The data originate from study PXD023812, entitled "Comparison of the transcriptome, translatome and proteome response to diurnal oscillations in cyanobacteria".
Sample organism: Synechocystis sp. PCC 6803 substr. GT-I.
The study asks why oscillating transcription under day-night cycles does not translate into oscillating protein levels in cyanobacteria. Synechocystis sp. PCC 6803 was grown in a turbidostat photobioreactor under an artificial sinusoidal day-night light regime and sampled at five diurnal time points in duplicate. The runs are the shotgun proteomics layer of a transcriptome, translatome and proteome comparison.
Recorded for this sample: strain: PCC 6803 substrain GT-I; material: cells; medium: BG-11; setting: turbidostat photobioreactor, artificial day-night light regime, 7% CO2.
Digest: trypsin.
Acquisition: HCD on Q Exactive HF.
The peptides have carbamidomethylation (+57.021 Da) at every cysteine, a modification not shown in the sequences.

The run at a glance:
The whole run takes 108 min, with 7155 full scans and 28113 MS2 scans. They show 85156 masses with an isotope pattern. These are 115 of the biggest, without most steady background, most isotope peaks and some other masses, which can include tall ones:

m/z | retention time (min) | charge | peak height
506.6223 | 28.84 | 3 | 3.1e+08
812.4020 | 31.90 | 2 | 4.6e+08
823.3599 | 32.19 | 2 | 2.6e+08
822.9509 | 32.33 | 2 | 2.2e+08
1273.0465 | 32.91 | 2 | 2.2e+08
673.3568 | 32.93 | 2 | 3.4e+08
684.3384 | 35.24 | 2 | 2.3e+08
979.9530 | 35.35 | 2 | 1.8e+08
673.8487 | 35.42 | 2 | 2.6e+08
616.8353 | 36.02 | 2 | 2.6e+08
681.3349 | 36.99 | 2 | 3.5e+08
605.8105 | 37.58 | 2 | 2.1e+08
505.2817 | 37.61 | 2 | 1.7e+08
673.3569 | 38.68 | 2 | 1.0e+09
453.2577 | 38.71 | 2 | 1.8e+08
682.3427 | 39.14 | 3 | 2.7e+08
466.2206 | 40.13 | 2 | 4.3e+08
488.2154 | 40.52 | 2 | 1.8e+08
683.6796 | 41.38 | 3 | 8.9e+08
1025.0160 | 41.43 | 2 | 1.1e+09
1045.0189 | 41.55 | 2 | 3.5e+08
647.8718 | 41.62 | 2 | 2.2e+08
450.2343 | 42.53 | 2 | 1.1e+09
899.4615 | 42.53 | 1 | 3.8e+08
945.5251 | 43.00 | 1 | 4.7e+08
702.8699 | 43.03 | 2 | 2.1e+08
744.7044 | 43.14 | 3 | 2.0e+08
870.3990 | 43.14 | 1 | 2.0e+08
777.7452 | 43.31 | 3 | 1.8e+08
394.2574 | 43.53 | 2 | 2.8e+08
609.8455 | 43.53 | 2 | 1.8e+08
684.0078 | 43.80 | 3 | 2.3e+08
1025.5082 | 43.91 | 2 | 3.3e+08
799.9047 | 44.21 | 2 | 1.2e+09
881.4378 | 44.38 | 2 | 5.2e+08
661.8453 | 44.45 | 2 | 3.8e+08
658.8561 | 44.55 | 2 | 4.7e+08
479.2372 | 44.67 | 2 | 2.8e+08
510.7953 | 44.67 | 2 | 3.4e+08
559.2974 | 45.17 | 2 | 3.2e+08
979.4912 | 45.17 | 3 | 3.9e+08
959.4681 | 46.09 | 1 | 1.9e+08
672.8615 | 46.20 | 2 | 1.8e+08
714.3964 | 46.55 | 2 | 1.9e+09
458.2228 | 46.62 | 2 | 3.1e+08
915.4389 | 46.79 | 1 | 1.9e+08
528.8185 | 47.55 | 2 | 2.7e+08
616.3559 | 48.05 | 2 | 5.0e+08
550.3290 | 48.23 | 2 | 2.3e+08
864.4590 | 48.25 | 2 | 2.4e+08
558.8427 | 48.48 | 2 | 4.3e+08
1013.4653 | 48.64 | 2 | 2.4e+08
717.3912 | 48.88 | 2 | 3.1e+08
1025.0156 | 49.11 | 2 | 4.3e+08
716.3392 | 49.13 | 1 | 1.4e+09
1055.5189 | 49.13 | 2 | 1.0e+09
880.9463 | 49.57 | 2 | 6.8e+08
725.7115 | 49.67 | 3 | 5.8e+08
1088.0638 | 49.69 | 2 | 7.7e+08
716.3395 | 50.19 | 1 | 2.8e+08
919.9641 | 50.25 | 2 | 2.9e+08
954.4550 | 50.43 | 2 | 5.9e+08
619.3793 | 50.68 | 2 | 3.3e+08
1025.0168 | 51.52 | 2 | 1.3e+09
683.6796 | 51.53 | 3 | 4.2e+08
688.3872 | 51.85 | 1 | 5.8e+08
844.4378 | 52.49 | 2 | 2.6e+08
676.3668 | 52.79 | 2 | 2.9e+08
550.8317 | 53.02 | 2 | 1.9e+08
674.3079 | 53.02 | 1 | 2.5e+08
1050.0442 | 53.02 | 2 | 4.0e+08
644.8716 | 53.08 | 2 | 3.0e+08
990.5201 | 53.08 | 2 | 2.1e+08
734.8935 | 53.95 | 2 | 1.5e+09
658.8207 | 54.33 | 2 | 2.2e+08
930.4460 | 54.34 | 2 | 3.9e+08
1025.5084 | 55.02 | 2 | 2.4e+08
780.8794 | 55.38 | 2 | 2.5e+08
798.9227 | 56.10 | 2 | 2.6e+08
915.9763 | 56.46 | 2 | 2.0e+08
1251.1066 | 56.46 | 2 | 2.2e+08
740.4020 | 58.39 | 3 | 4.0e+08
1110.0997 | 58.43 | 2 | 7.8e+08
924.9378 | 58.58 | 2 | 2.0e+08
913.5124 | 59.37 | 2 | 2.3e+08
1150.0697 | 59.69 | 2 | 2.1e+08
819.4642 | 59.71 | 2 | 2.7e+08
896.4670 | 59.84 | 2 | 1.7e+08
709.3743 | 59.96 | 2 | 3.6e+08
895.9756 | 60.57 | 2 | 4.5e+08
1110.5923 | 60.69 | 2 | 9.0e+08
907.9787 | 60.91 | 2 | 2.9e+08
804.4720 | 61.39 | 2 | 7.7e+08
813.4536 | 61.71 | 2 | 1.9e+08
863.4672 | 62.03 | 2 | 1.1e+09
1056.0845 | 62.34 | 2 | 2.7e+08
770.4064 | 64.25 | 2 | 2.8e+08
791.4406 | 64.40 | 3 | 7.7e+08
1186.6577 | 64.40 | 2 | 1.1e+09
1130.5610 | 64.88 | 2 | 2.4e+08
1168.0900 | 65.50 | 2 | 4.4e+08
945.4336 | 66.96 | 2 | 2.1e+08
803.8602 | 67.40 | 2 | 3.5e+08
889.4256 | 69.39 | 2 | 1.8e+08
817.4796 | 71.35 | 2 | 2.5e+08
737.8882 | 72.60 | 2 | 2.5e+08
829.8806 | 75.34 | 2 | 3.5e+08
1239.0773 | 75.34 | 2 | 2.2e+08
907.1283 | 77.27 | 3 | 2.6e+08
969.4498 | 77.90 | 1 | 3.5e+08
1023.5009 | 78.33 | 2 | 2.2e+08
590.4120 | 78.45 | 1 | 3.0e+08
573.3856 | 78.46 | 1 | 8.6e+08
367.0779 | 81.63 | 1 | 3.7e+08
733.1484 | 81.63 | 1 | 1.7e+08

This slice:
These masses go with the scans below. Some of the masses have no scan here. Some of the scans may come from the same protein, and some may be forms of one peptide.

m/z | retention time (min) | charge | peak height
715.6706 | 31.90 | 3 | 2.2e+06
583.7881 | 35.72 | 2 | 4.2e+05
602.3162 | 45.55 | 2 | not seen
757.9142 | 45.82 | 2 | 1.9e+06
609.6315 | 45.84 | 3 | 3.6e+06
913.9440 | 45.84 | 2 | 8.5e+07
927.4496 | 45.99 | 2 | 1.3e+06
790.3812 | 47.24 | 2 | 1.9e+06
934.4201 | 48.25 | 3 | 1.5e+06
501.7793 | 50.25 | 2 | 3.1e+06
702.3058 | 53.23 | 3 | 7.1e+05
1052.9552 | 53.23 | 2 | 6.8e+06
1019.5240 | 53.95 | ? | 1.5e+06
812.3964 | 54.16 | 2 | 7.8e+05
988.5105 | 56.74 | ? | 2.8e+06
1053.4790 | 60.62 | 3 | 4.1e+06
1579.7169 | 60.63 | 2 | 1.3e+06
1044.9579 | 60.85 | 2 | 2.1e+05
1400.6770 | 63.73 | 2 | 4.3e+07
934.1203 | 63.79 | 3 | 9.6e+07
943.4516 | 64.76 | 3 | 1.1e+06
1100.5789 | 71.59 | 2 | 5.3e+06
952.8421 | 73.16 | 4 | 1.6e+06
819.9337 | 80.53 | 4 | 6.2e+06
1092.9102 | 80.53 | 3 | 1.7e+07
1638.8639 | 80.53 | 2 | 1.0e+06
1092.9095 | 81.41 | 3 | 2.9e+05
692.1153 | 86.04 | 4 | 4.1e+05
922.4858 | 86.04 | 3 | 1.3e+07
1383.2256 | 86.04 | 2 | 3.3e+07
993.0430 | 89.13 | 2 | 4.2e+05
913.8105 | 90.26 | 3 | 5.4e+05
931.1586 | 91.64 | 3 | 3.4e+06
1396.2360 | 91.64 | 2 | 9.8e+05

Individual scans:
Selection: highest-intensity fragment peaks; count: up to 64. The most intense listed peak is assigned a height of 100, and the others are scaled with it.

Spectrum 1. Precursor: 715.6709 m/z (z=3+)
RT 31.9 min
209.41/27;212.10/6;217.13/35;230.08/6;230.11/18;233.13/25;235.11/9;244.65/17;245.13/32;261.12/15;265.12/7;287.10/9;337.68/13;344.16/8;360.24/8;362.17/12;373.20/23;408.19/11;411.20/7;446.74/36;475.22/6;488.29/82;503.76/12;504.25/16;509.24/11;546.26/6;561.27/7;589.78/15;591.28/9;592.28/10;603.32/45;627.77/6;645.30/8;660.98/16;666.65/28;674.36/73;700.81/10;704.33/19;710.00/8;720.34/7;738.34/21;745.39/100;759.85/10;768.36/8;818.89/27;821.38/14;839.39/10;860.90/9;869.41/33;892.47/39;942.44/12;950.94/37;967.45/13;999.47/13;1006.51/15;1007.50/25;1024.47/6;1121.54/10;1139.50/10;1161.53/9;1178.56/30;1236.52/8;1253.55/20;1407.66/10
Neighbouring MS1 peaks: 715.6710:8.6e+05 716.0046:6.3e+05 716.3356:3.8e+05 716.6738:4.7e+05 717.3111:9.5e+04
Likeliest peptide: no peptide assigned

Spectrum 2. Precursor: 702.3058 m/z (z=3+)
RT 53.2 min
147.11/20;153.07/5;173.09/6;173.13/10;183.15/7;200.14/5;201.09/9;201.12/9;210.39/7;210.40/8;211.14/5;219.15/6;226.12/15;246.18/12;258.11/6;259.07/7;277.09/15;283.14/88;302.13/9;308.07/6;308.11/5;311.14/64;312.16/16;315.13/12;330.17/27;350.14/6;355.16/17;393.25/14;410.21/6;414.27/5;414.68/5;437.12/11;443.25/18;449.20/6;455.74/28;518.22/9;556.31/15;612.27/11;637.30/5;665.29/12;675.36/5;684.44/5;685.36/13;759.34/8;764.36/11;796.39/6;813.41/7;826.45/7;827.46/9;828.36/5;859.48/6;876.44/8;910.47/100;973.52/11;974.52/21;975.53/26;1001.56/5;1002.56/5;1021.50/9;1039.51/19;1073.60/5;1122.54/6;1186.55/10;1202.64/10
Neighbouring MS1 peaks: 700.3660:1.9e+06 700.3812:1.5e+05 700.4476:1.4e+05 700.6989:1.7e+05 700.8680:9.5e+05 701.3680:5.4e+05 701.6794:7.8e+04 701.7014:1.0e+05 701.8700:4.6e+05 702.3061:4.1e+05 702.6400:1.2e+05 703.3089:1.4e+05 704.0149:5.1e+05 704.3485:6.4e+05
Likeliest peptide: YFVSDFCM[+15.9949]EPQEYFVK
P(correct): 99%
Peak labels:
mz,ion
910.47,y7
283.14,a2
311.14,b2
455.74,y7^2
147.11,y1
1039.51,y8
355.16,EPQ internal
277.09,M[+15.9949]E internal
556.31,y4
226.12,PQ internal
393.25,y3
685.36,y5
665.29,PQEYF internal
246.18,y2
612.27,b5
764.36,PQEYFV internal
437.12,CM[+15.9949]E internal
1186.55,y9
518.22,PQEY internal
1021.50,y8-H2O
302.13,VSD internal
759.34,b6
813.41,y6
259.07,M[+15.9949]E-H2O internal
410.21,b3
796.39,y6-NH3
308.07,CM[+15.9949] internal
449.20,FVSD internal
1122.54,y9-CH4SO
350.14,SDF internal
258.11,QE internal
308.11,FC internal

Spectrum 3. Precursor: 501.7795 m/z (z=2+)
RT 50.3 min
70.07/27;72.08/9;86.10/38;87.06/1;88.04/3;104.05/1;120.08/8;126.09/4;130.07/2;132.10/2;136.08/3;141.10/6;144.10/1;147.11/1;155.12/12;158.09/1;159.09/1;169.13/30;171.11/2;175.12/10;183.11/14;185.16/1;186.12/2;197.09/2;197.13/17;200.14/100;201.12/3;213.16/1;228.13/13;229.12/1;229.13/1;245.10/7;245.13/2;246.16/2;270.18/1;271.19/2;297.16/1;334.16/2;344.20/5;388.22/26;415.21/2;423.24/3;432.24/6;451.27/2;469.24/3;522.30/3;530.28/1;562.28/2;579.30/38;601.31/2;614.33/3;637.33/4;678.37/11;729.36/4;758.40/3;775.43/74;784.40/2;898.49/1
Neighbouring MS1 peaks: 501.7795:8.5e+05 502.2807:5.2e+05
Likeliest peptide: NIPVFWAR
P(correct): 99%
Peak labels:
mz,ion
200.14,a2
775.43,y6
579.30,y4
86.10,imm L/I
169.13,PV-CO internal
70.07,imm P
388.22,y6^2
197.13,PV internal
228.13,b2
678.37,y5
175.12,y1
72.08,imm V
120.08,imm F
432.24,y3
344.20,PVF internal
758.40,y6-NH3
334.16,FW internal
246.16,y2
415.21,y3-NH3
562.28,y4-NH3
601.31,PVFWA internal
530.28,PVFW internal
87.06,a1
158.09,y1-NH3
229.13,y2-NH3
159.09,imm W

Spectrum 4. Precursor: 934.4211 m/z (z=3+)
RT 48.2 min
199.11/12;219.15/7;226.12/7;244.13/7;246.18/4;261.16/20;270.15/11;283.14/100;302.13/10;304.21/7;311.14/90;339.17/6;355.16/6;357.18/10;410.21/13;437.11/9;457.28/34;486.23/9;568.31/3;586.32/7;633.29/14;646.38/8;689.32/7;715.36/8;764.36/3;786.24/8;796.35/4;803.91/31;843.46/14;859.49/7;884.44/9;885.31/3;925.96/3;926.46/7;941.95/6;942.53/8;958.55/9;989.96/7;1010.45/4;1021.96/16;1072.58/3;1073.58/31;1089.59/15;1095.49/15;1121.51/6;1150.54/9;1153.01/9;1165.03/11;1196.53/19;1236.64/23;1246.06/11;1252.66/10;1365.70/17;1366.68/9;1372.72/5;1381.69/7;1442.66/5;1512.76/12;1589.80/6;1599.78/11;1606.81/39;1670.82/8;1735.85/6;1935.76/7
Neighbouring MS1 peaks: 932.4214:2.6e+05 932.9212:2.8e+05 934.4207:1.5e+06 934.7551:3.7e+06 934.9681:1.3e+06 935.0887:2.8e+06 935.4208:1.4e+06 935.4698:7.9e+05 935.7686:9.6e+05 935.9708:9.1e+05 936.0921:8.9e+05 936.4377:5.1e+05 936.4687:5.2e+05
Compared with scan 2, the neutral mass is about 696.35 Da heavier. Recurring here: that scan's b2 and b3. Shifted by that mass: that scan's y1 to 843.46 (y7 here), y2 to 942.53 (y8 here), y3 to 1089.59 (y9 here), y4 to 1252.66 (y10 here), y5 to 1381.69 (y11 here).
Likeliest peptide: YFVSDFCM[+15.9949]EPQEYFVKEEPVNK
P(correct): 99%
Peak labels:
mz,ion
283.14,a2
311.14,b2
1606.81,y13
457.28,y4
803.91,y13^2
261.16,y2
1196.53,y19^2
1021.96,y16^2
1089.59,y9
1095.49,y17^2
843.46,y7
410.21,b3
1246.06,y20^2
302.13,VSD internal
1252.66,y10
1153.01,y18^2
437.11,CM[+15.9949]E internal
715.36,y6
942.53,y8
226.12,PQ internal
244.13,y2-NH3
1381.69,y11
586.32,y5
989.96,y16-CH4SO^2
355.16,EPQ internal
1735.85,y14
941.95,y15^2
764.36,PQEYFV internal
568.31,y5-H2O

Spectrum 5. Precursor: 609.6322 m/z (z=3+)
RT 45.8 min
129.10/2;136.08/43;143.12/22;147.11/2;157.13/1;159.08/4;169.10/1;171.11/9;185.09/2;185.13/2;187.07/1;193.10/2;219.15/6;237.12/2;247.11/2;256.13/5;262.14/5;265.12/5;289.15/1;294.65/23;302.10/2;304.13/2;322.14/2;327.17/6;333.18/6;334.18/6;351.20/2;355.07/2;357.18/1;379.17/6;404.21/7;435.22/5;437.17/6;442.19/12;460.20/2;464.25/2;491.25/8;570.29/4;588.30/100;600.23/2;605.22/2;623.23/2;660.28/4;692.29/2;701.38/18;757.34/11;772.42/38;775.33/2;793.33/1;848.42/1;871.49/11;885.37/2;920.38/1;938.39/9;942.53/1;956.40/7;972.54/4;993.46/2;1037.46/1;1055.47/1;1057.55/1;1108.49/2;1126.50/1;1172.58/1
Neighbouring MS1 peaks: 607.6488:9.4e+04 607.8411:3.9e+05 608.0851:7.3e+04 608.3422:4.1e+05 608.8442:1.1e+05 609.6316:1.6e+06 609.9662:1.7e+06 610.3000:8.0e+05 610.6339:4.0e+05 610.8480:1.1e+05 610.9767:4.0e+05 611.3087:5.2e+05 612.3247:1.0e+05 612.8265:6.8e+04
Likeliest peptide: GLYTGYDN[+0.9840]AVALPSAADK
P(correct): 99%
Peak labels:
mz,ion
588.30,y6
136.08,imm Y
772.42,y8
294.65,y6^2
143.12,a2
701.38,y7
442.19,PSAAD internal
871.49,y9
171.11,b2
938.39,b9-H2O
491.25,y5
404.21,y4
956.40,b9
334.18,b3
327.17,PSAA internal
333.18,y3
437.17,TGYD internal
262.14,y2
265.12,YT internal
256.13,PSA internal
435.22,b4
159.08,TG internal
570.29,y6-H2O
147.11,y1
351.20,y7^2
302.10,DN[+0.9840]A internal
185.13,AL internal
247.11,YT-H2O internal
185.09,PS internal
322.14,YTG internal
129.10,y1-H2O
885.37,b8
1108.49,b11-H2O
237.12,y5-H2O^2
304.13,YTG-H2O internal
1172.58,y12
1126.50,b11
1037.46,b10-H2O
187.07,N[+0.9840]A internal
157.13,AL-CO internal
1055.47,b10
1057.55,y11
357.18,N[+0.9840]AVA internal
942.53,y10

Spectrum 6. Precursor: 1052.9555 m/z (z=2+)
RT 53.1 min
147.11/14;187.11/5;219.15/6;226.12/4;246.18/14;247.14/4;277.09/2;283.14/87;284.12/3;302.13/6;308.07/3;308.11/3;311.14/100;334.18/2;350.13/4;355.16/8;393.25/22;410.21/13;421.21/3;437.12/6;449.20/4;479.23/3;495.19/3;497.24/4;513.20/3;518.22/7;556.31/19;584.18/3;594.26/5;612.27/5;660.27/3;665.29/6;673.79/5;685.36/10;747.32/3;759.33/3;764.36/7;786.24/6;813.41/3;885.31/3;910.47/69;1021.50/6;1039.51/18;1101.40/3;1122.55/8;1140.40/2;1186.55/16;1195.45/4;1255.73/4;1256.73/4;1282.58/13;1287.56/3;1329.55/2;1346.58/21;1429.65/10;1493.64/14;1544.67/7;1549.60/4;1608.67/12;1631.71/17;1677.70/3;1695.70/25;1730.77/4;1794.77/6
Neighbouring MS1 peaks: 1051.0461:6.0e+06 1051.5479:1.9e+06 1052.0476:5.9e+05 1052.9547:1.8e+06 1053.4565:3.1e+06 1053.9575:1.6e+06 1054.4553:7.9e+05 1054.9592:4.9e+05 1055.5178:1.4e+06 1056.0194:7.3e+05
The same neutral mass as scan 2, in a different charge state and at about the same time. Recurring here: scan 2's y2, y3, y4, y5, y6, y7, y8 and y9.
Likeliest peptide: YFVSDFCM[+15.9949]EPQEYFVK
P(correct): 99%
Peak labels:
mz,ion
311.14,b2
283.14,a2
910.47,y7
1695.70,y13
393.25,y3
1346.58,y10
556.31,y4
1039.51,y8
1631.71,y13-CH4SO
1186.55,y9
246.18,y2
147.11,y1
1493.64,y11
1282.58,y10-CH4SO
410.21,b3
1608.67,y12
685.36,y5
1429.65,y11-CH4SO
355.16,EPQ internal
1122.55,y9-CH4SO
1544.67,y12-CH4SO
764.36,PQEYFV internal
518.22,PQEY internal
1794.77,y14
665.29,PQEYF internal
302.13,VSD internal
219.15,FV-CO internal
1021.50,y8-H2O
437.12,CM[+15.9949]E internal
612.27,b5
673.79,y10^2
187.11,VS internal
594.26,b5-H2O
1195.45,b9
1730.77,y14-CH4SO
350.13,SDF internal
449.20,FVSD internal
497.24,b4
247.14,FV internal
1549.60,b12
226.12,PQ internal
308.11,FC internal
584.18,FCM[+15.9949]E internal
747.32,y11^2
284.12,VSD-H2O internal
813.41,y6
479.23,b4-H2O
759.33,b6
308.07,CM[+15.9949] internal
1677.70,y13-H2O
1329.55,y10-NH3
277.09,M[+15.9949]E internal
334.18,FVS internal

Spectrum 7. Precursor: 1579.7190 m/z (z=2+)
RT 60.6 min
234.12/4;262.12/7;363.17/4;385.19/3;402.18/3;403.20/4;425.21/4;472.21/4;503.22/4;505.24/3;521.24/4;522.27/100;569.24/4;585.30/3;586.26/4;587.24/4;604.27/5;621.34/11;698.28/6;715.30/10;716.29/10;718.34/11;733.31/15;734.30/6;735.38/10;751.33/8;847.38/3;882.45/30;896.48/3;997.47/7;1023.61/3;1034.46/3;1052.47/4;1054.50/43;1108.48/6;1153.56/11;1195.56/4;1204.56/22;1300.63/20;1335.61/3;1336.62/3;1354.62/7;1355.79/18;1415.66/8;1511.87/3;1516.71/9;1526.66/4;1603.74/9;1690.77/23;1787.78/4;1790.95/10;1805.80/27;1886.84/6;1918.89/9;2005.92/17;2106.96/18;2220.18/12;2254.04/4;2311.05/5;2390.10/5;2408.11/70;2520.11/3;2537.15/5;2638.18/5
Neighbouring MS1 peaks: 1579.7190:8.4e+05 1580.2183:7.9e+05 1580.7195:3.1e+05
Likeliest peptide: NFTGTTEPGFTSIN[+0.9840]SSTDFVGDFNVPSYR
P(correct): 99%
Peak labels:
mz,ion
522.27,y4
2408.11,y22
1054.50,y9
882.45,y7
1805.80,y16
1690.77,y15
1204.56,y22^2
1300.63,y11
2106.96,y19
2005.92,y18
733.31,b7-H2O
1153.56,y10
621.34,y5
735.38,y6
1603.74,y14
1516.71,y13
1918.89,y17
751.33,b7
1415.66,y12
262.12,b2
997.47,y8
734.30,b7-NH3
2638.18,y24
2311.05,y21
604.27,b6-H2O
2537.15,y23
2390.10,y22-H2O
1052.47,b10
2254.04,y20
234.12,a2
403.20,PGFT internal
503.22,b5-H2O
521.24,b5
363.17,b3
425.21,y3
1787.78,y16-H2O
1195.56,y22-H2O^2
1336.62,b13-NH3
505.24,y4-NH3
1034.46,b10-H2O
402.18,b4-H2O
1335.61,b13-H2O

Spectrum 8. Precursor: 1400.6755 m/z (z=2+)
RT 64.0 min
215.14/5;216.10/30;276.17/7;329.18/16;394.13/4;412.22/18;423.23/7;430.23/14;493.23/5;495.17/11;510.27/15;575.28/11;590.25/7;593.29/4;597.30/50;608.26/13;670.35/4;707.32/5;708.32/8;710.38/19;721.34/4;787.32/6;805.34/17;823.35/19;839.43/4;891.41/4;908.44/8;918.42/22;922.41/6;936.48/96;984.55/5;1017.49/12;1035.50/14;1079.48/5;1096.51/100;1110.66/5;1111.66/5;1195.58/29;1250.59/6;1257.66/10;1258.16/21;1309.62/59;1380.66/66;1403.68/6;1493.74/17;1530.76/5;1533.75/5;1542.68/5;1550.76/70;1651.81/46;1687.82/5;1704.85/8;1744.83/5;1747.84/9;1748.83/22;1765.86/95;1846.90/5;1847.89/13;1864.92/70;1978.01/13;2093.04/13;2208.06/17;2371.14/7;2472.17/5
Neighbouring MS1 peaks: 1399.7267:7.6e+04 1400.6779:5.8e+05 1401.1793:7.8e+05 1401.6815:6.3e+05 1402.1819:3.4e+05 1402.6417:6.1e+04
Likeliest peptide: SQLTYDDIVNTGLANVCPEISSFTR
P(correct): 99%
Peak labels:
mz,ion
1096.51,y9
936.48,y8
1765.86,y16
1550.76,y14
1864.92,y17
1380.66,y12
1309.62,y11
597.30,y5
1651.81,y15
216.10,b2
1195.58,y10
918.42,b8-H2O
1748.83,y16-NH3
823.35,b7
710.38,y6
412.22,b4-H2O
1493.74,y13
2208.06,y20
805.34,b7-H2O
329.18,b3
510.27,y4
1035.50,b9
430.23,b4
1847.89,y17-NH3
2093.04,y19
1978.01,y18
1017.49,b9-H2O
575.28,b5-H2O
495.17,TYDD internal
1747.84,y16-H2O
1704.85,b16
708.32,b6
423.23,y3
276.17,y2
2371.14,y21
1250.59,b11
1403.68,b13-NH3
1687.82,b16-NH3
215.14,LT internal
493.23,LTYD internal
1533.75,y14-NH3
2472.17,y22
1079.48,y9-NH3
593.29,b5
394.13,YDD internal
839.43,y7

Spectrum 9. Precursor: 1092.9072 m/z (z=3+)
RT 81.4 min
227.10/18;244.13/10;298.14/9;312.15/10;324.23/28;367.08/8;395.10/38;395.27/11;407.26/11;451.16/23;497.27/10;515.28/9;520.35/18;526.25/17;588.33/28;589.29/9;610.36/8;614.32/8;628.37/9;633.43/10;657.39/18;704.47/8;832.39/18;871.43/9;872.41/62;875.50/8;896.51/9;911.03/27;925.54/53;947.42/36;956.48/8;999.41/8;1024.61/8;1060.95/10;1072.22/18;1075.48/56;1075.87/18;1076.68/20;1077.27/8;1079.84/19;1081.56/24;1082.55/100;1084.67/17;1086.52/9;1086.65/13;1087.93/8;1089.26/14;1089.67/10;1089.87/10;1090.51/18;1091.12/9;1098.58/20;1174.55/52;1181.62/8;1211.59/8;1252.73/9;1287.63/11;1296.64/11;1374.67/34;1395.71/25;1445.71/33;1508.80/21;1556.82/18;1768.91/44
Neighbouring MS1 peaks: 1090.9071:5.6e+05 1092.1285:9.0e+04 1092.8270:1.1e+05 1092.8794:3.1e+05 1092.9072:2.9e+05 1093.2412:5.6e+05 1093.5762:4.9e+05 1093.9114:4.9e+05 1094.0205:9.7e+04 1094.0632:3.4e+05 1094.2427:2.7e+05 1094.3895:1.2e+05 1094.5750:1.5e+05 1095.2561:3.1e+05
Likeliest peptide: TAAISALGELGNPEALPLLASLVQDEDWQVR
P(correct): 90%
Peak labels:
mz,ion
1075.48,y8
1174.55,y9
1768.91,y15
947.42,y7
1374.67,y11
1445.71,y12
588.33,y4
324.23,LPL internal
1395.71,b15
1081.56,b12-NH3
1508.80,b16
1098.58,b12
832.39,y6
395.27,ALPL internal
1287.63,y10
244.13,b3
497.27,b6-H2O
298.14,PEA internal
515.28,b6
628.37,b7
610.36,b7-H2O

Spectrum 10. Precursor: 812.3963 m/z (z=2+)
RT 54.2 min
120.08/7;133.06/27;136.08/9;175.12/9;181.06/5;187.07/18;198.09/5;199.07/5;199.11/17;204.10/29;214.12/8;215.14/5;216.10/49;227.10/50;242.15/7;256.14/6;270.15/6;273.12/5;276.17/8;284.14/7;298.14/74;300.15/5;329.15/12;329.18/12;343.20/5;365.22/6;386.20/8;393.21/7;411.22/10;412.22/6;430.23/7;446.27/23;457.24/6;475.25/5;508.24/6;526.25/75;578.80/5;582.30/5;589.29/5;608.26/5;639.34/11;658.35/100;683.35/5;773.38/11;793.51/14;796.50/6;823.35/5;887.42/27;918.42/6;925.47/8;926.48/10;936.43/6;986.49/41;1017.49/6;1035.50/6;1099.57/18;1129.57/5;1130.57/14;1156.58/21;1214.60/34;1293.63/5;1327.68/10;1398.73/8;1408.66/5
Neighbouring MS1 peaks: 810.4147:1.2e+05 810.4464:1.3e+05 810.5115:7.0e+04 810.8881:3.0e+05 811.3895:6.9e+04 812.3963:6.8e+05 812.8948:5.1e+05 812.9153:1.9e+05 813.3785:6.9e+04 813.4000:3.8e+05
Against scan 8, this peptide measures about 1176.56 Da lighter. The peaks in common include scan 8's b2, b3, b4, b7 and b9. Moved by the same mass: scan 8's y11 to 133.06 (y1 here), y12 to 204.10 (y2 here), y15 to 475.25 (y5 here), y16 to 589.29 (y6 here).
Likeliest peptide: SQLTYDDIVNTGLAN
P(correct): 99%
Peak labels:
mz,ion
216.10,b2
204.10,y2
133.06,y1
187.07,y2-NH3
329.18,b3
136.08,imm Y
386.20,NTGL internal
242.15,GLA internal
430.23,b4
412.22,b4-H2O
457.24,y5-H2O
1017.49,b9-H2O
1035.50,b9
918.42,b8-H2O
936.43,b8
273.12,NTG internal
475.25,y5
198.09,b2-H2O
199.07,b2-NH3
589.29,y6
343.20,QLT internal
823.35,b7
300.15,y3-NH3

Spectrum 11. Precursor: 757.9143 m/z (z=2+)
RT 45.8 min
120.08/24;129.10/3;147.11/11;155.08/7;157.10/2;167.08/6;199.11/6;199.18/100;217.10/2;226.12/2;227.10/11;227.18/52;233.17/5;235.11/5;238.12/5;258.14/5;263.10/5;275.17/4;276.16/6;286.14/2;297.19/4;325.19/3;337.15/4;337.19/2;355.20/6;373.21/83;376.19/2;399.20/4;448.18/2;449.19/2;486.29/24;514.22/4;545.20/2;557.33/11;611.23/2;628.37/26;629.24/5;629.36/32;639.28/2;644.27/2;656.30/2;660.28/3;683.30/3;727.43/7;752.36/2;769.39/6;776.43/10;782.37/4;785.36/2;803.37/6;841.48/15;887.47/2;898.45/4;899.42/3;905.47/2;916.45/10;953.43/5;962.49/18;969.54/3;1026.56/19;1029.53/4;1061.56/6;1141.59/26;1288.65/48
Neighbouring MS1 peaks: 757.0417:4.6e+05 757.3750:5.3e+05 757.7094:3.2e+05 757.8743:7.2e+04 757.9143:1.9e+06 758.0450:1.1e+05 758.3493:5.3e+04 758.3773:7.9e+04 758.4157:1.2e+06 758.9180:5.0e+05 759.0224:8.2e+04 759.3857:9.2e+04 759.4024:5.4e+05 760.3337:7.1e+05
Likeliest peptide: IIFDGQNVAALPEK
P(correct): 99%
Peak labels:
mz,ion
199.18,a2
373.21,y3
227.18,b2
1288.65,y12
628.37,y6
1141.59,y11
486.29,y4
120.08,imm F
1026.56,y10
841.48,y8
557.33,y5
227.10,PE internal
147.11,y1
727.43,y7
355.20,y3-H2O
276.16,y2
199.11,PE-CO internal
258.14,y2-H2O
263.10,FD internal
235.11,FD-CO internal
399.20,GQNV internal
1029.53,b10
129.10,y1-H2O
969.54,y9
376.19,IFD internal
887.47,b8
448.18,FDGQ internal

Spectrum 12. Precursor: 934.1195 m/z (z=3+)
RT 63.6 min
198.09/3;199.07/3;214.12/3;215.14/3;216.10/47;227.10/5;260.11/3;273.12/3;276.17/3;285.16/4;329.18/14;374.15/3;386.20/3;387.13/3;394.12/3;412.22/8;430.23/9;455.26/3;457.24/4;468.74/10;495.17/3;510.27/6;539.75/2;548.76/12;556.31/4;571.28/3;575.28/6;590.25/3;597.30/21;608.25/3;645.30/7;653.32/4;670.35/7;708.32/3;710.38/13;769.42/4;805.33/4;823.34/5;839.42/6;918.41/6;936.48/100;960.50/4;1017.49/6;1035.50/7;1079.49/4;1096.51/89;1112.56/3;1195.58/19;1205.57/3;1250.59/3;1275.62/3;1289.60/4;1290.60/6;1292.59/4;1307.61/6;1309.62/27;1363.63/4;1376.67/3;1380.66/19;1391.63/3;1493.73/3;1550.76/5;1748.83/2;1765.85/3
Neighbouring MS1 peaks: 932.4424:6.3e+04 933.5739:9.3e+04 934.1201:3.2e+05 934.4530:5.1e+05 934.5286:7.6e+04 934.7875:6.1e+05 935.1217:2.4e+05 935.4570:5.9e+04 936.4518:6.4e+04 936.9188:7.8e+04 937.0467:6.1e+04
Same neutral mass as scan 8, at another charge and at about the same time. Recurring here: that scan's y8, y9, y10, y11, y12, y13, y14 and y16.
Likeliest peptide: SQLTYDDIVNTGLANVCPEISSFTR
P(correct): 99%
Peak labels:
mz,ion
936.48,y8
1096.51,y9
216.10,b2
1309.62,y11
597.30,y5
1195.58,y10
1380.66,y12
329.18,b3
710.38,y6
548.76,y9^2
468.74,y8^2
430.23,b4
412.22,b4-H2O
1035.50,b9
1307.61,b12
839.42,y7
510.27,y4
1017.49,b9-H2O
1290.60,b12-NH3
575.28,b5-H2O
1550.76,y14
823.34,b7
227.10,PE internal
1292.59,y11-NH3
1289.60,b12-H2O
1363.63,y12-NH3
1079.49,y9-NH3
285.16,ANV internal
805.33,b7-H2O
198.09,b2-H2O
215.14,LT internal
495.17,TYDD internal
199.07,b2-NH3
214.12,VN internal
1493.73,y13
387.13,CPE internal
374.15,NVC internal
276.17,y2
386.20,NTGL internal
1765.85,y16
260.11,VC internal
1250.59,b11
273.12,NTG internal
708.32,b6
394.12,YDD internal
539.75,y9-H2O^2
1748.83,y16-NH3

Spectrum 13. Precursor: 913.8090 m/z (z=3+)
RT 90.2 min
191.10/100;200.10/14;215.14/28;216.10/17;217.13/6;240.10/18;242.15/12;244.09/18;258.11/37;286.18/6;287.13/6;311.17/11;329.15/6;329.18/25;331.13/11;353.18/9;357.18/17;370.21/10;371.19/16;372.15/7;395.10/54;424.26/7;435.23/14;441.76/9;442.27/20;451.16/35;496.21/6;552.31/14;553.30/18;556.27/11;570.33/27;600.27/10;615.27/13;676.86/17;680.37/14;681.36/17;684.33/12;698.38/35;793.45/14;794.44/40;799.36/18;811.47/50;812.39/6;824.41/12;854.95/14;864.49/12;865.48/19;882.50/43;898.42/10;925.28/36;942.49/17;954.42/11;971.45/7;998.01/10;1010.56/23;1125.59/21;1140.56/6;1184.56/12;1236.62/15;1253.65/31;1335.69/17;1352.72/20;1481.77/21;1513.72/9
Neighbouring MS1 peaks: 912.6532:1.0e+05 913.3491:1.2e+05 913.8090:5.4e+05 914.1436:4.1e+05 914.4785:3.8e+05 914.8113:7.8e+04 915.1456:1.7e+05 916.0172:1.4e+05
Likeliest peptide: QSLLQQLAQDQVEQVANTAQELLTA
P(correct): 99%
Peak labels:
mz,ion
191.10,y2
811.47,b7
882.50,b8
794.44,b7-NH3
258.11,EQ internal
698.38,b6
1253.65,b11
215.14,LT internal
570.33,b5
329.18,b3
1010.56,b9
1125.59,b10
1481.77,b13
1352.72,b12
442.27,b4
865.48,b8-NH3
553.30,b5-NH3
244.09,QD internal
240.10,EQ-H2O internal
1335.69,b12-NH3
357.18,QVE internal
681.36,b6-NH3
216.10,b2
942.49,y9-H2O
371.19,QEL internal
1236.62,b11-NH3
552.31,b5-H2O
200.10,AQ internal
793.45,b7-H2O
680.37,b6-H2O
864.49,b8-H2O
242.15,LQ internal
311.17,b3-H2O
370.21,LQQ internal
353.18,QEL-H2O internal
424.26,b4-H2O
372.15,QDQ internal
329.15,AQE internal
287.13,ANT internal
286.18,y3-H2O

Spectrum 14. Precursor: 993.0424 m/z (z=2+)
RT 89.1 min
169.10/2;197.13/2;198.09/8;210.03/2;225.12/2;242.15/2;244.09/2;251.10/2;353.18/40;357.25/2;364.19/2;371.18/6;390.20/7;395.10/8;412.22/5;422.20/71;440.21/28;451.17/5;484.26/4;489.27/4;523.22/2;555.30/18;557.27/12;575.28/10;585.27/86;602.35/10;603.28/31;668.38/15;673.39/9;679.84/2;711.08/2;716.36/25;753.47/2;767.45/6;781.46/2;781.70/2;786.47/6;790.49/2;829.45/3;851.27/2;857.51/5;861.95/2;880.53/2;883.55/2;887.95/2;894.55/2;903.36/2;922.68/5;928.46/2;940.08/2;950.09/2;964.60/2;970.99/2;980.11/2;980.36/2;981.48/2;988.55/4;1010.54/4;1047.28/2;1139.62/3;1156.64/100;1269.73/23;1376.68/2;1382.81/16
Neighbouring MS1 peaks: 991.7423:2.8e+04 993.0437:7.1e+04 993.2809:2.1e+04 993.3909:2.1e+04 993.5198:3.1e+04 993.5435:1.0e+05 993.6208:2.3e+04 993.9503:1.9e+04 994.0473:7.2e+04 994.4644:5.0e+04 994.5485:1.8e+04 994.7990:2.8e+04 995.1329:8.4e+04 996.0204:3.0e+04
Likeliest peptide: [-17.0265]-QLQSYLLPAMALALVNEK
P(correct): 99%
Peak labels:
mz,ion
1156.64,y11
585.27,b5-H2O
422.20,b4-H2O
353.18,b3
603.28,b5
440.21,b4
716.36,b6
1269.73,y12
555.30,PAMALA internal
1382.81,y13
575.28,a5
602.35,y5
673.39,y6
390.20,y3
786.47,y7
371.18,PAMA internal
857.51,y8
412.22,a4
988.55,y9
484.26,PAMAL internal
489.27,y4
1139.62,y11-NH3
829.45,b7
251.10,SY internal
197.13,a2
225.12,b2
242.15,LQ internal
169.10,PA internal
364.19,SYL internal
244.09,NE internal

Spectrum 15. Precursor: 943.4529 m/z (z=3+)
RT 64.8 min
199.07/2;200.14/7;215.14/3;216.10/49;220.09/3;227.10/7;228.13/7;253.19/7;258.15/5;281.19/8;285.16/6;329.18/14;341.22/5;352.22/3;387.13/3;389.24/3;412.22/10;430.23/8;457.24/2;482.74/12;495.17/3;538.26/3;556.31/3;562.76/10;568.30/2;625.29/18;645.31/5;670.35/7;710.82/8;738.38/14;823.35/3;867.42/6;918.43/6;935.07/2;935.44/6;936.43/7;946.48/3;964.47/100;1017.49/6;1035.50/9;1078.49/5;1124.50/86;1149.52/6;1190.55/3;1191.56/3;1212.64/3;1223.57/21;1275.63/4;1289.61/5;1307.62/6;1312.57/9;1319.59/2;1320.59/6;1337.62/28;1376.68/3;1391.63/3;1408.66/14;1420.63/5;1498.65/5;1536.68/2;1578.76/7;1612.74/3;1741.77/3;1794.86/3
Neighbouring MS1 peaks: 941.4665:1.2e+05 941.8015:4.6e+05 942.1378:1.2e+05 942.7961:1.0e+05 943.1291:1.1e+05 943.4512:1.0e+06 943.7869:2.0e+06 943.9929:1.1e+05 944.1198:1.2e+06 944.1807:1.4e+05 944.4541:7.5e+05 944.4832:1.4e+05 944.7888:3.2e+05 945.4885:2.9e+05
Relative to scan 12, the neutral mass is about 28.00 Da heavier. The peaks in common include scan 12's b2, b3, b4, b7, b9 and b12. Shifted by that mass: that scan's y4 to 538.26, y5 to 625.29, y6 to 738.38, y7 to 867.42, y8 to 964.47.
Likeliest peptide: SQLTYDDIVNTGLANVCPEISS[+27.9949]FTR
P(correct): 50%
Lower-ranked matches: SQLTYDDIVNTGLANVCPEISSFT[+27.9949]R [35%]
Peak labels, taking the likeliest candidate:
mz,ion
964.47,y8
1124.50,y9
216.10,b2
1337.62,y11
1223.57,y10
625.29,y5
1408.66,y12
329.18,b3
738.38,y6
482.74,y8^2
562.76,y9^2
412.22,b4-H2O
1035.50,b9
430.23,b4
936.43,b8
227.10,PE internal
1578.76,y14
867.42,y7
1320.59,y11-NH3
1307.62,b12
1017.49,b9-H2O
918.43,b8-H2O
285.16,ANV internal
1289.61,b12-H2O
215.14,LT internal
1391.63,y12-NH3
495.17,TYDD internal
1191.56,y21-NH3^2
823.35,b7
387.13,CPE internal
538.26,y4
199.07,b2-NH3

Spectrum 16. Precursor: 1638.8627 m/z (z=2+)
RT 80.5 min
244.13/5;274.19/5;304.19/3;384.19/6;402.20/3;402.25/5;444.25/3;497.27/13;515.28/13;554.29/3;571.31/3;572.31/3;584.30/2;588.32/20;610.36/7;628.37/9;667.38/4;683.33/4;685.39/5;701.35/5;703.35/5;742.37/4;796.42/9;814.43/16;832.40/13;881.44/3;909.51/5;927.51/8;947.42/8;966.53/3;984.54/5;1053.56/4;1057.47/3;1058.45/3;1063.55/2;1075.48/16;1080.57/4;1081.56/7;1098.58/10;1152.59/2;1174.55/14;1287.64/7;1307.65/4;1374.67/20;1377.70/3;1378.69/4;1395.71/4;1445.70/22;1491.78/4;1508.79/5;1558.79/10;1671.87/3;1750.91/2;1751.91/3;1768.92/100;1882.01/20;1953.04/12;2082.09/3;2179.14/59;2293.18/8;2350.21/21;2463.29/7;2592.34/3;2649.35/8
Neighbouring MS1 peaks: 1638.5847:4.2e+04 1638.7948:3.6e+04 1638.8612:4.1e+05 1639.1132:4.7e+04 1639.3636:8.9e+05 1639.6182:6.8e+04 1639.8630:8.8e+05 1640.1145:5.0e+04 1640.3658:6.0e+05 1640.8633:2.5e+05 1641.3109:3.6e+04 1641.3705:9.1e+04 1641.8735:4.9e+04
Same neutral mass as scan 9, in a different charge state. Recurring here: that scan's y6, y7, y8, y9, y10, y11, y12 and y15.
Likeliest peptide: TAAISALGELGNPEALPLLASLVQDEDWQVR
P(correct): 99%
Peak labels:
mz,ion
1768.92,y15
2179.14,y19
1445.70,y12
2350.21,y21
1882.01,y16
588.32,y4
1374.67,y11
1075.48,y8
814.43,b9
1174.55,y9
832.40,y6
515.28,b6
497.27,b6-H2O
1953.04,y17
1558.79,y13
1098.58,b12
796.42,b9-H2O
628.37,b7
2293.18,y20
947.42,y7
927.51,b10
2649.35,y24
2463.29,y22
610.36,b7-H2O
1287.64,y10
1081.56,b12-NH3
402.25,y3
1508.79,b16
685.39,b8
984.54,b11
909.51,b10-H2O
244.13,b3
703.35,y5
274.19,y2
1080.57,b12-H2O
1491.78,b16-NH3
667.38,b8-H2O
1378.69,b15-NH3
1307.65,b14-NH3
1395.71,b15
1058.45,y8-NH3
1751.91,y15-H2O iso1
1671.87,y14
966.53,b11-H2O
2082.09,y18
1057.47,y8-H2O
1377.70,b15-H2O
2592.34,y23
444.25,b5
1750.91,y15-H2O

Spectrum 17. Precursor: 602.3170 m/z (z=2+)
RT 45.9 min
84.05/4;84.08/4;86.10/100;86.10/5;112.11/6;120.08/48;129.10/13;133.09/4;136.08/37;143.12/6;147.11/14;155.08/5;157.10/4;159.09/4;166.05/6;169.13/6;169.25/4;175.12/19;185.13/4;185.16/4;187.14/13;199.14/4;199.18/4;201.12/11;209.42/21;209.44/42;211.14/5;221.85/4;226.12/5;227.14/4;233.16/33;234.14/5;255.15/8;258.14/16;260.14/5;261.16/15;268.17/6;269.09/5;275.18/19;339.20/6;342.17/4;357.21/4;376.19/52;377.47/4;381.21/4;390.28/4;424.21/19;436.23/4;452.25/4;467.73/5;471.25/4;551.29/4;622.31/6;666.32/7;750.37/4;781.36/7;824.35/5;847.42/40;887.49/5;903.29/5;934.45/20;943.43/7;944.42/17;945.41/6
Likeliest peptide: VGISPQWFNR
P(correct): 99%
Peak labels:
mz,ion
86.10,imm L/I
120.08,imm F
847.42,y6
934.45,y7
175.12,y1
424.21,y6^2
258.14,GIS internal
129.10,a2
622.31,y4
339.20,b4-H2O
467.73,y7^2
750.37,y5
84.05,imm Q-NH3
436.23,y3
159.09,imm W
357.21,b4
157.10,b2

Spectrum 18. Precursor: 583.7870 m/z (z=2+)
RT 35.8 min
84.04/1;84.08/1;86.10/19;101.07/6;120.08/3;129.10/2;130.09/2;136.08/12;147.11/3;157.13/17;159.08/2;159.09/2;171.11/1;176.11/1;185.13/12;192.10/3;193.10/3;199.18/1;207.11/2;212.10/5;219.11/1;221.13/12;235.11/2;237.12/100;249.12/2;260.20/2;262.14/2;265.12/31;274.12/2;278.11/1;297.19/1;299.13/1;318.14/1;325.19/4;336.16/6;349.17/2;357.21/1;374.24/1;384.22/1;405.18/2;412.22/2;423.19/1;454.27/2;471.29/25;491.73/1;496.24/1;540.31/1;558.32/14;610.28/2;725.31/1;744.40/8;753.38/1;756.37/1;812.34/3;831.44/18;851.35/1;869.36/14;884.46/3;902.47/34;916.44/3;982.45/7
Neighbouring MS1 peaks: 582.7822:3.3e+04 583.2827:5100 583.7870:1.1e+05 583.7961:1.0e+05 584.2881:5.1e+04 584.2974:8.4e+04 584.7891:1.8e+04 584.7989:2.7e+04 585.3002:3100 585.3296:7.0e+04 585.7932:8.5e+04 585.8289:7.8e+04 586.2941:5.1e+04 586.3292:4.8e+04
Likeliest peptide: ALLGSDNFSDK
P(correct): 99%
Peak labels:
mz,ion
86.10,imm L/I
157.13,a2
869.36,y8
185.13,b2
982.45,y9
147.11,y1
812.34,y7
120.08,imm F
349.17,y3
610.28,y5
130.09,y1-NH3
129.10,y1-H2O
262.14,y2
725.31,y6
491.73,y9^2
496.24,y4
851.35,y8-H2O
84.08,imm K-NH3

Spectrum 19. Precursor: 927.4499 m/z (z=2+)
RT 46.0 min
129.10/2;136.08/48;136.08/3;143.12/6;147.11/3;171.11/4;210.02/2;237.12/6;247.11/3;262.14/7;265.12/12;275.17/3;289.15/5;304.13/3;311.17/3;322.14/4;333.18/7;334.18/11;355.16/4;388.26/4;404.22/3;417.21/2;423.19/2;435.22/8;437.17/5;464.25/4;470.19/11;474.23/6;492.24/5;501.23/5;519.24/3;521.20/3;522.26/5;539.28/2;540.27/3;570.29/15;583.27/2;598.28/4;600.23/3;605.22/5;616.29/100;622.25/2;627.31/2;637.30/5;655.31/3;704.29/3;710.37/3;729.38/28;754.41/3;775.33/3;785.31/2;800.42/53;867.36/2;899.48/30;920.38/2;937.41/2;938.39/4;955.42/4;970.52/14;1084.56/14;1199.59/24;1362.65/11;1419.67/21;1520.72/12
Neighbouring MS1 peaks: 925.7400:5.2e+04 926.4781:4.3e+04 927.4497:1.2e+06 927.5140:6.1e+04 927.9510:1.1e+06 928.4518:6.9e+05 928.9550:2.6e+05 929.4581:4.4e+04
Compared with scan 5, the neutral mass is about 27.01 Da heavier. The peaks in common include scan 5's b2, b3, b4, y1, y2, y3 and y4. Shifted by that mass: that scan's y11 to 1084.56, y12 to 1199.59.
Likeliest peptide: GLYTGYDNAVALPS[+27.9949]AADK
P(correct): 90%
Peak labels:
mz,ion
616.29,y6
800.42,y8
136.08,imm Y
899.48,y9
729.38,y7
1199.59,y12
1419.67,y14
1084.56,y11
970.52,y10
265.12,YT internal
1520.72,y15
1362.65,y13
334.18,b3
470.19,PS[+27.9949]AAD internal
435.22,b4
333.18,y3
262.14,y2
143.12,a2
237.12,YT-CO internal
474.23,b5-H2O
437.17,TGYD internal
501.23,y5-H2O
492.24,b5
637.30,b6-H2O
598.28,y6-H2O
171.11,b2
938.39,b9-NH3
355.16,PS[+27.9949]AA internal
464.25,a5
322.14,YTG internal
955.42,b9
404.22,y4
655.31,b6
147.11,y1
247.11,YT-H2O internal
304.13,YTG-H2O internal
519.24,y5
627.31,a6
867.36,b8-NH3
129.10,y1-H2O
937.41,b9-H2O
417.21,b4-H2O

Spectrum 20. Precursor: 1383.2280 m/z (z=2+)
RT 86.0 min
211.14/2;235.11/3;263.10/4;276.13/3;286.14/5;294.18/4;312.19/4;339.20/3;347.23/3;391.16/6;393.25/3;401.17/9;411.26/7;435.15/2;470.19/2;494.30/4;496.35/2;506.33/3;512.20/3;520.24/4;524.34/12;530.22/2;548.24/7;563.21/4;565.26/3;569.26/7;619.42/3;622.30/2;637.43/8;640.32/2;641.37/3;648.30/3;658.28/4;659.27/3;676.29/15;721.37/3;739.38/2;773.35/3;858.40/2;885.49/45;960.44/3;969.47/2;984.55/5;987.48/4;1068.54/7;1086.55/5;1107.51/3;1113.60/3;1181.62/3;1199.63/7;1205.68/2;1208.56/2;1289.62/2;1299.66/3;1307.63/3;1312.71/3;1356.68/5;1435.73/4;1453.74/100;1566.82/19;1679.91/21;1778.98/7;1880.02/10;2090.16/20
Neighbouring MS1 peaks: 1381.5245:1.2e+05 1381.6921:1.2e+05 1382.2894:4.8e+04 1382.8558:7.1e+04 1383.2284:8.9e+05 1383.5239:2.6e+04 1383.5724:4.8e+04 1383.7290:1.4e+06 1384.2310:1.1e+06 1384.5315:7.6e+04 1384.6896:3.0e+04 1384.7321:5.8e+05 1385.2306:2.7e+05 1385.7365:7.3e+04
Likeliest peptide: DGIDFQPITVLLPGGEEVPFFFTVK
P(correct): 99%
Peak labels:
mz,ion
1453.74,y13
885.49,y7
1679.91,y15
2090.16,y19
1566.82,y14
676.29,b6
524.34,PITVL internal
1880.02,y17
401.17,b4
637.43,PITVLL internal
1199.63,b11
548.24,b5
569.26,PGGEEV internal
1068.54,b10-H2O
411.26,PITV internal
1778.98,y16
391.16,DFQ internal
1356.68,y12
984.55,y8
1086.55,b10
286.14,b3
987.48,b9
312.19,PIT internal
294.18,PIT-H2O internal
520.24,a5
494.30,y4
1435.73,y13-H2O
263.10,DF internal
658.28,b6-H2O
648.30,a6
1113.60,y9
1181.62,b11-H2O
1299.66,y11
276.13,FQ internal
1312.71,b12
347.23,y3
641.37,y5
235.11,DF-CO internal
339.20,QPI internal
659.27,b6-NH3
773.35,b7
969.47,b9-H2O
530.22,b5-H2O
470.19,PGGEE internal
739.38,PFFFTV internal
211.14,PI internal
640.32,PFFFT internal

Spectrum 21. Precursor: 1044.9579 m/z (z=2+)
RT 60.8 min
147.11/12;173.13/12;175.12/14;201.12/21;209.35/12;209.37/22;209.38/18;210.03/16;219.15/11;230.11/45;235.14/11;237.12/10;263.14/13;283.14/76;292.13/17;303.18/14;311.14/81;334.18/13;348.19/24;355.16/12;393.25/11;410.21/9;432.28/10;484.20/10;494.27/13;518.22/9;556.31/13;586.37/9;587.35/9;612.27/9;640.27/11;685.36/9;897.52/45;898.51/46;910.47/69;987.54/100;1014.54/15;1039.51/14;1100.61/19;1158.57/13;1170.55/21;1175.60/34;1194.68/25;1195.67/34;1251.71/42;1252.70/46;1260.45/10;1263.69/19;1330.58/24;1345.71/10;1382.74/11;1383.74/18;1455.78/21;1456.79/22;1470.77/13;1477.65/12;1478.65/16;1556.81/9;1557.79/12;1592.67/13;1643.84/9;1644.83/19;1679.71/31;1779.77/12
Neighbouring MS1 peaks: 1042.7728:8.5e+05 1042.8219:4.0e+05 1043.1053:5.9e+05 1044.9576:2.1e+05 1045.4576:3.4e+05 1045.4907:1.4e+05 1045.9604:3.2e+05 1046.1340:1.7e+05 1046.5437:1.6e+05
Relative to scan 2, this peptide measures about 15.99 Da lighter. Shared peaks include that scan's b3, b5, y1, y3, y4, y5, y7 and y8. Shifted by that mass: scan 2's y9 to 1170.55.
Likeliest peptide: YFVSDFCMEPQEYFVK
P(correct): 99%
Peak labels:
mz,ion
311.14,b2
283.14,a2
910.47,y7
1679.71,y13
1330.58,y10
1170.55,y9
1478.65,y11 iso1
1039.51,y8
556.31,y4
334.18,FVS internal
1592.67,y12
355.16,EPQ internal
147.11,y1
1477.65,y11
393.25,y3
484.20,EPQE internal
612.27,b5
685.36,y5
518.22,PQEY internal
410.21,b3

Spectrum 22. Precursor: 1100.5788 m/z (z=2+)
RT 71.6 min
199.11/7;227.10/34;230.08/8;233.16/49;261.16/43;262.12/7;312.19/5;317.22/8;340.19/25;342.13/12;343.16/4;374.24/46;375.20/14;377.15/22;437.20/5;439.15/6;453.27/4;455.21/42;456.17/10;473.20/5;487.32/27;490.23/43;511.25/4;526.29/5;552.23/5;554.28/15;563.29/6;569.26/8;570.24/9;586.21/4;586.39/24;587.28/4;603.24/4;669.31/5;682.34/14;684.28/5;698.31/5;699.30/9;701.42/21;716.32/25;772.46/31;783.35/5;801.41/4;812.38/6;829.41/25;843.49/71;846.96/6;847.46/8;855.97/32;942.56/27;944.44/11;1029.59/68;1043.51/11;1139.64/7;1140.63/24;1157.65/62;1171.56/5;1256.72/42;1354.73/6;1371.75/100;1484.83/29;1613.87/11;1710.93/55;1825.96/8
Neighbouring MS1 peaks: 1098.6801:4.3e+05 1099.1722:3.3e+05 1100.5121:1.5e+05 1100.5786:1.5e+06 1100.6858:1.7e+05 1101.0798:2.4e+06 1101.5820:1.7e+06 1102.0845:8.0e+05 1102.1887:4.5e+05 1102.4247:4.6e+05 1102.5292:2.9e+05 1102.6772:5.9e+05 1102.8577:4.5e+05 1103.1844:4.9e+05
Likeliest peptide: LFNDPEIDVQSVAADVIGGLK
P(correct): 99%
Peak labels:
mz,ion
1371.75,y14
843.49,y9
1029.59,y11
1157.65,y12
1710.93,y17
233.16,a2
374.24,y4
261.16,b2
490.23,b4
455.21,DPEI internal
1256.72,y13
227.10,PE internal
855.97,y17^2
772.46,y8
1484.83,y15
942.56,y10
487.32,y5
829.41,b7
716.32,b6
340.19,PEI internal
586.39,y6
1140.63,y12-NH3
377.15,FND internal
701.42,y7
554.28,PEIDV internal
375.20,b3
682.34,PEIDVQ internal
342.13,DPE internal
1613.87,y16
1043.51,b9
944.44,b8
456.17,NDPE internal
699.30,b6-NH3
317.22,y3
847.46,y17-NH3^2
1825.96,y18
230.08,ND internal
262.12,FN internal
1139.64,y12-H2O
199.11,PE-CO internal
812.38,b7-NH3
846.96,y17-H2O^2
1354.73,y14-NH3
698.31,b6-H2O
473.20,b4-NH3
1171.56,b10
587.28,b5
343.16,DVQ internal
801.41,a7

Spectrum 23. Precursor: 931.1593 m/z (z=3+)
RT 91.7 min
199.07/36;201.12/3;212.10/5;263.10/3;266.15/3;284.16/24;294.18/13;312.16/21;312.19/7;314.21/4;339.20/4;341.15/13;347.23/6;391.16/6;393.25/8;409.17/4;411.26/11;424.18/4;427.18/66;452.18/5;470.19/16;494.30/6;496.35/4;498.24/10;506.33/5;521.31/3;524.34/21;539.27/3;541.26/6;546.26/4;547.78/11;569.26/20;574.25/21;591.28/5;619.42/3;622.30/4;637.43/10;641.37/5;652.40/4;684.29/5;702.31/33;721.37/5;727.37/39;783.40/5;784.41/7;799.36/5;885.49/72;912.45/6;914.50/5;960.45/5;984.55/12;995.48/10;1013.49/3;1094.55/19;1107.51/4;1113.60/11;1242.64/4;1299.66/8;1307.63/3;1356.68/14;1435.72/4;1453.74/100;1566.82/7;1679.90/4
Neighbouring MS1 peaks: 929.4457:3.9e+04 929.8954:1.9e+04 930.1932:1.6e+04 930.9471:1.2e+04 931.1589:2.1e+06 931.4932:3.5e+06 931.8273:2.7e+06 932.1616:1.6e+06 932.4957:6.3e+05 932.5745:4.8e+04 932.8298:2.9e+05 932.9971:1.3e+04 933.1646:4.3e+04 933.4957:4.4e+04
Against scan 20, this peptide measures about 26.01 Da heavier. Recurring here: scan 20's y7, y8, y9, y11, y12, y13, y14 and y15. Shifted by that mass: that scan's b3 to 312.16, b4 to 427.18, b5 to 574.25, b6 to 702.31, b7 to 799.36.
Likeliest peptide: [+26.0157]-DGIDFQPITVLLPGGEEVPFFFTVK
P(correct): 90%
Peak labels:
mz,ion
1453.74,y13
885.49,y7
427.18,b4
727.37,y13^2
199.07,b2
702.31,b6
284.16,a3
574.25,b5
312.16,b3
524.34,PITVL internal
569.26,PGGEEV internal
1094.55,b10-H2O
470.19,PGGEE internal
1356.68,y12
341.15,PGGE internal
294.18,PIT-H2O internal
984.55,y8
1113.60,y9
411.26,PITV internal
995.48,b9-H2O
637.43,PITVLL internal
1299.66,y11
1566.82,y14
312.19,PIT internal
391.16,DFQ internal
494.30,y4
347.23,y3
912.45,b8
799.36,b7
641.37,y5
684.29,b6-H2O
212.10,PGG internal
314.21,ITV internal
409.17,b4-H2O
1242.64,y10
1435.72,y13-H2O
339.20,QPI internal
546.26,a5
1679.90,y15
263.10,DF internal
1013.49,b9
201.12,TV internal
539.27,PFFF internal

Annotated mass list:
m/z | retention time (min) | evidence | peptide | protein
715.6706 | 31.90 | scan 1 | unlabelled | -
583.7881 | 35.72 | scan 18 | ALLGSDNFSDK | Sll1663 protein (P72807)
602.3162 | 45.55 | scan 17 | VGISPQWFNR | ABC transporter (P73220)
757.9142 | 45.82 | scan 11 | IIFDGQNVAALPEK | ABC transporter (P73220)
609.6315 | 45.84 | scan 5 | GLYTGYDN[+0.9840]AVALPSAADK | psbO
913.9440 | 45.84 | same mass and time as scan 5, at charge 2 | GLYTGYDN[+0.9840]AVALPSAADK | psbO
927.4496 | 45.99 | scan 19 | GLYTGYDNAVALPS[+27.9949]AADK | psbO
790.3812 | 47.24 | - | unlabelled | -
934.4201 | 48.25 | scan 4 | YFVSDFCM[+15.9949]EPQEYFVKEEPVNK | psbO
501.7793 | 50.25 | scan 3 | NIPVFWAR | speB1
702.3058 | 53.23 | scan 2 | YFVSDFCM[+15.9949]EPQEYFVK | psbO
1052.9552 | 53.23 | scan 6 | YFVSDFCM[+15.9949]EPQEYFVK | psbO
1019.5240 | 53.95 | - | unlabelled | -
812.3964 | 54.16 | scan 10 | SQLTYDDIVNTGLAN | psbO
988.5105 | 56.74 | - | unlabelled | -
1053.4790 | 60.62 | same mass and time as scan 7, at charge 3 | NFTGTTEPGFTSIN[+0.9840]SSTDFVGDFNVPSYR | psbO
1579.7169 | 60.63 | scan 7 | NFTGTTEPGFTSIN[+0.9840]SSTDFVGDFNVPSYR | psbO
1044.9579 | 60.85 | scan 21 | YFVSDFCMEPQEYFVK | psbO
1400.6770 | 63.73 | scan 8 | SQLTYDDIVNTGLANVCPEISSFTR | psbO
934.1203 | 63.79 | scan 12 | SQLTYDDIVNTGLANVCPEISSFTR | psbO
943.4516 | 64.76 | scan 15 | SQLTYDDIVNTGLANVCPEISS[+27.9949]FTR (site uncertain) | psbO
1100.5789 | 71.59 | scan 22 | LFNDPEIDVQSVAADVIGGLK | Sll1663 protein (P72807)
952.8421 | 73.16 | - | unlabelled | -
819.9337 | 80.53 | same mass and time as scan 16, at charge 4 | TAAISALGELGNPEALPLLASLVQDEDWQVR | Sll1663 protein (P72807)
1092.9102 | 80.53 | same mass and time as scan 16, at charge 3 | TAAISALGELGNPEALPLLASLVQDEDWQVR | Sll1663 protein (P72807)
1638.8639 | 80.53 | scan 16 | TAAISALGELGNPEALPLLASLVQDEDWQVR | Sll1663 protein (P72807)
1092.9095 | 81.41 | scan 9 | TAAISALGELGNPEALPLLASLVQDEDWQVR | Sll1663 protein (P72807)
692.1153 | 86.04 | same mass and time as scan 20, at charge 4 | DGIDFQPITVLLPGGEEVPFFFTVK | psbO
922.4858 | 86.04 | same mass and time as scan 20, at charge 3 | DGIDFQPITVLLPGGEEVPFFFTVK | psbO
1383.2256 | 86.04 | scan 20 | DGIDFQPITVLLPGGEEVPFFFTVK | psbO
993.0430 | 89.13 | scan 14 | [-17.0265]-QLQSYLLPAMALALVNEK | Sll0832 protein (Q55417)
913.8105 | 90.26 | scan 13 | QSLLQQLAQDQVEQVANTAQELLTA | Sll1663 protein (P72807)
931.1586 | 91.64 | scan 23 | [+26.0157]-DGIDFQPITVLLPGGEEVPFFFTVK | psbO
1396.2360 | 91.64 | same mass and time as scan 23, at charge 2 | [+26.0157]-DGIDFQPITVLLPGGEEVPFFFTVK | psbO

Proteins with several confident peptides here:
- Scans 2, 4, 5, 6, 7, 8, 10, 12, 15, 19, 20, 21 and 23: 7 peptides of Photosystem II extrinsic protein O (psbO, P10549). These scans cover residues 32-56, 67-88, 128-181 and 192-209 of its 274 residues.
- Scans 9, 13, 16, 18 and 22: 4 peptides of Sll1663 protein (sll1663, P72807). These scans cover residues 10-20, 77-97, 150-180 and 196-220 of its 220 residues.
- Scans 11 and 17: 2 peptides of ABC transporter (sll1927, P73220). These scans cover residues 447-460 and 519-528 of its 650 residues.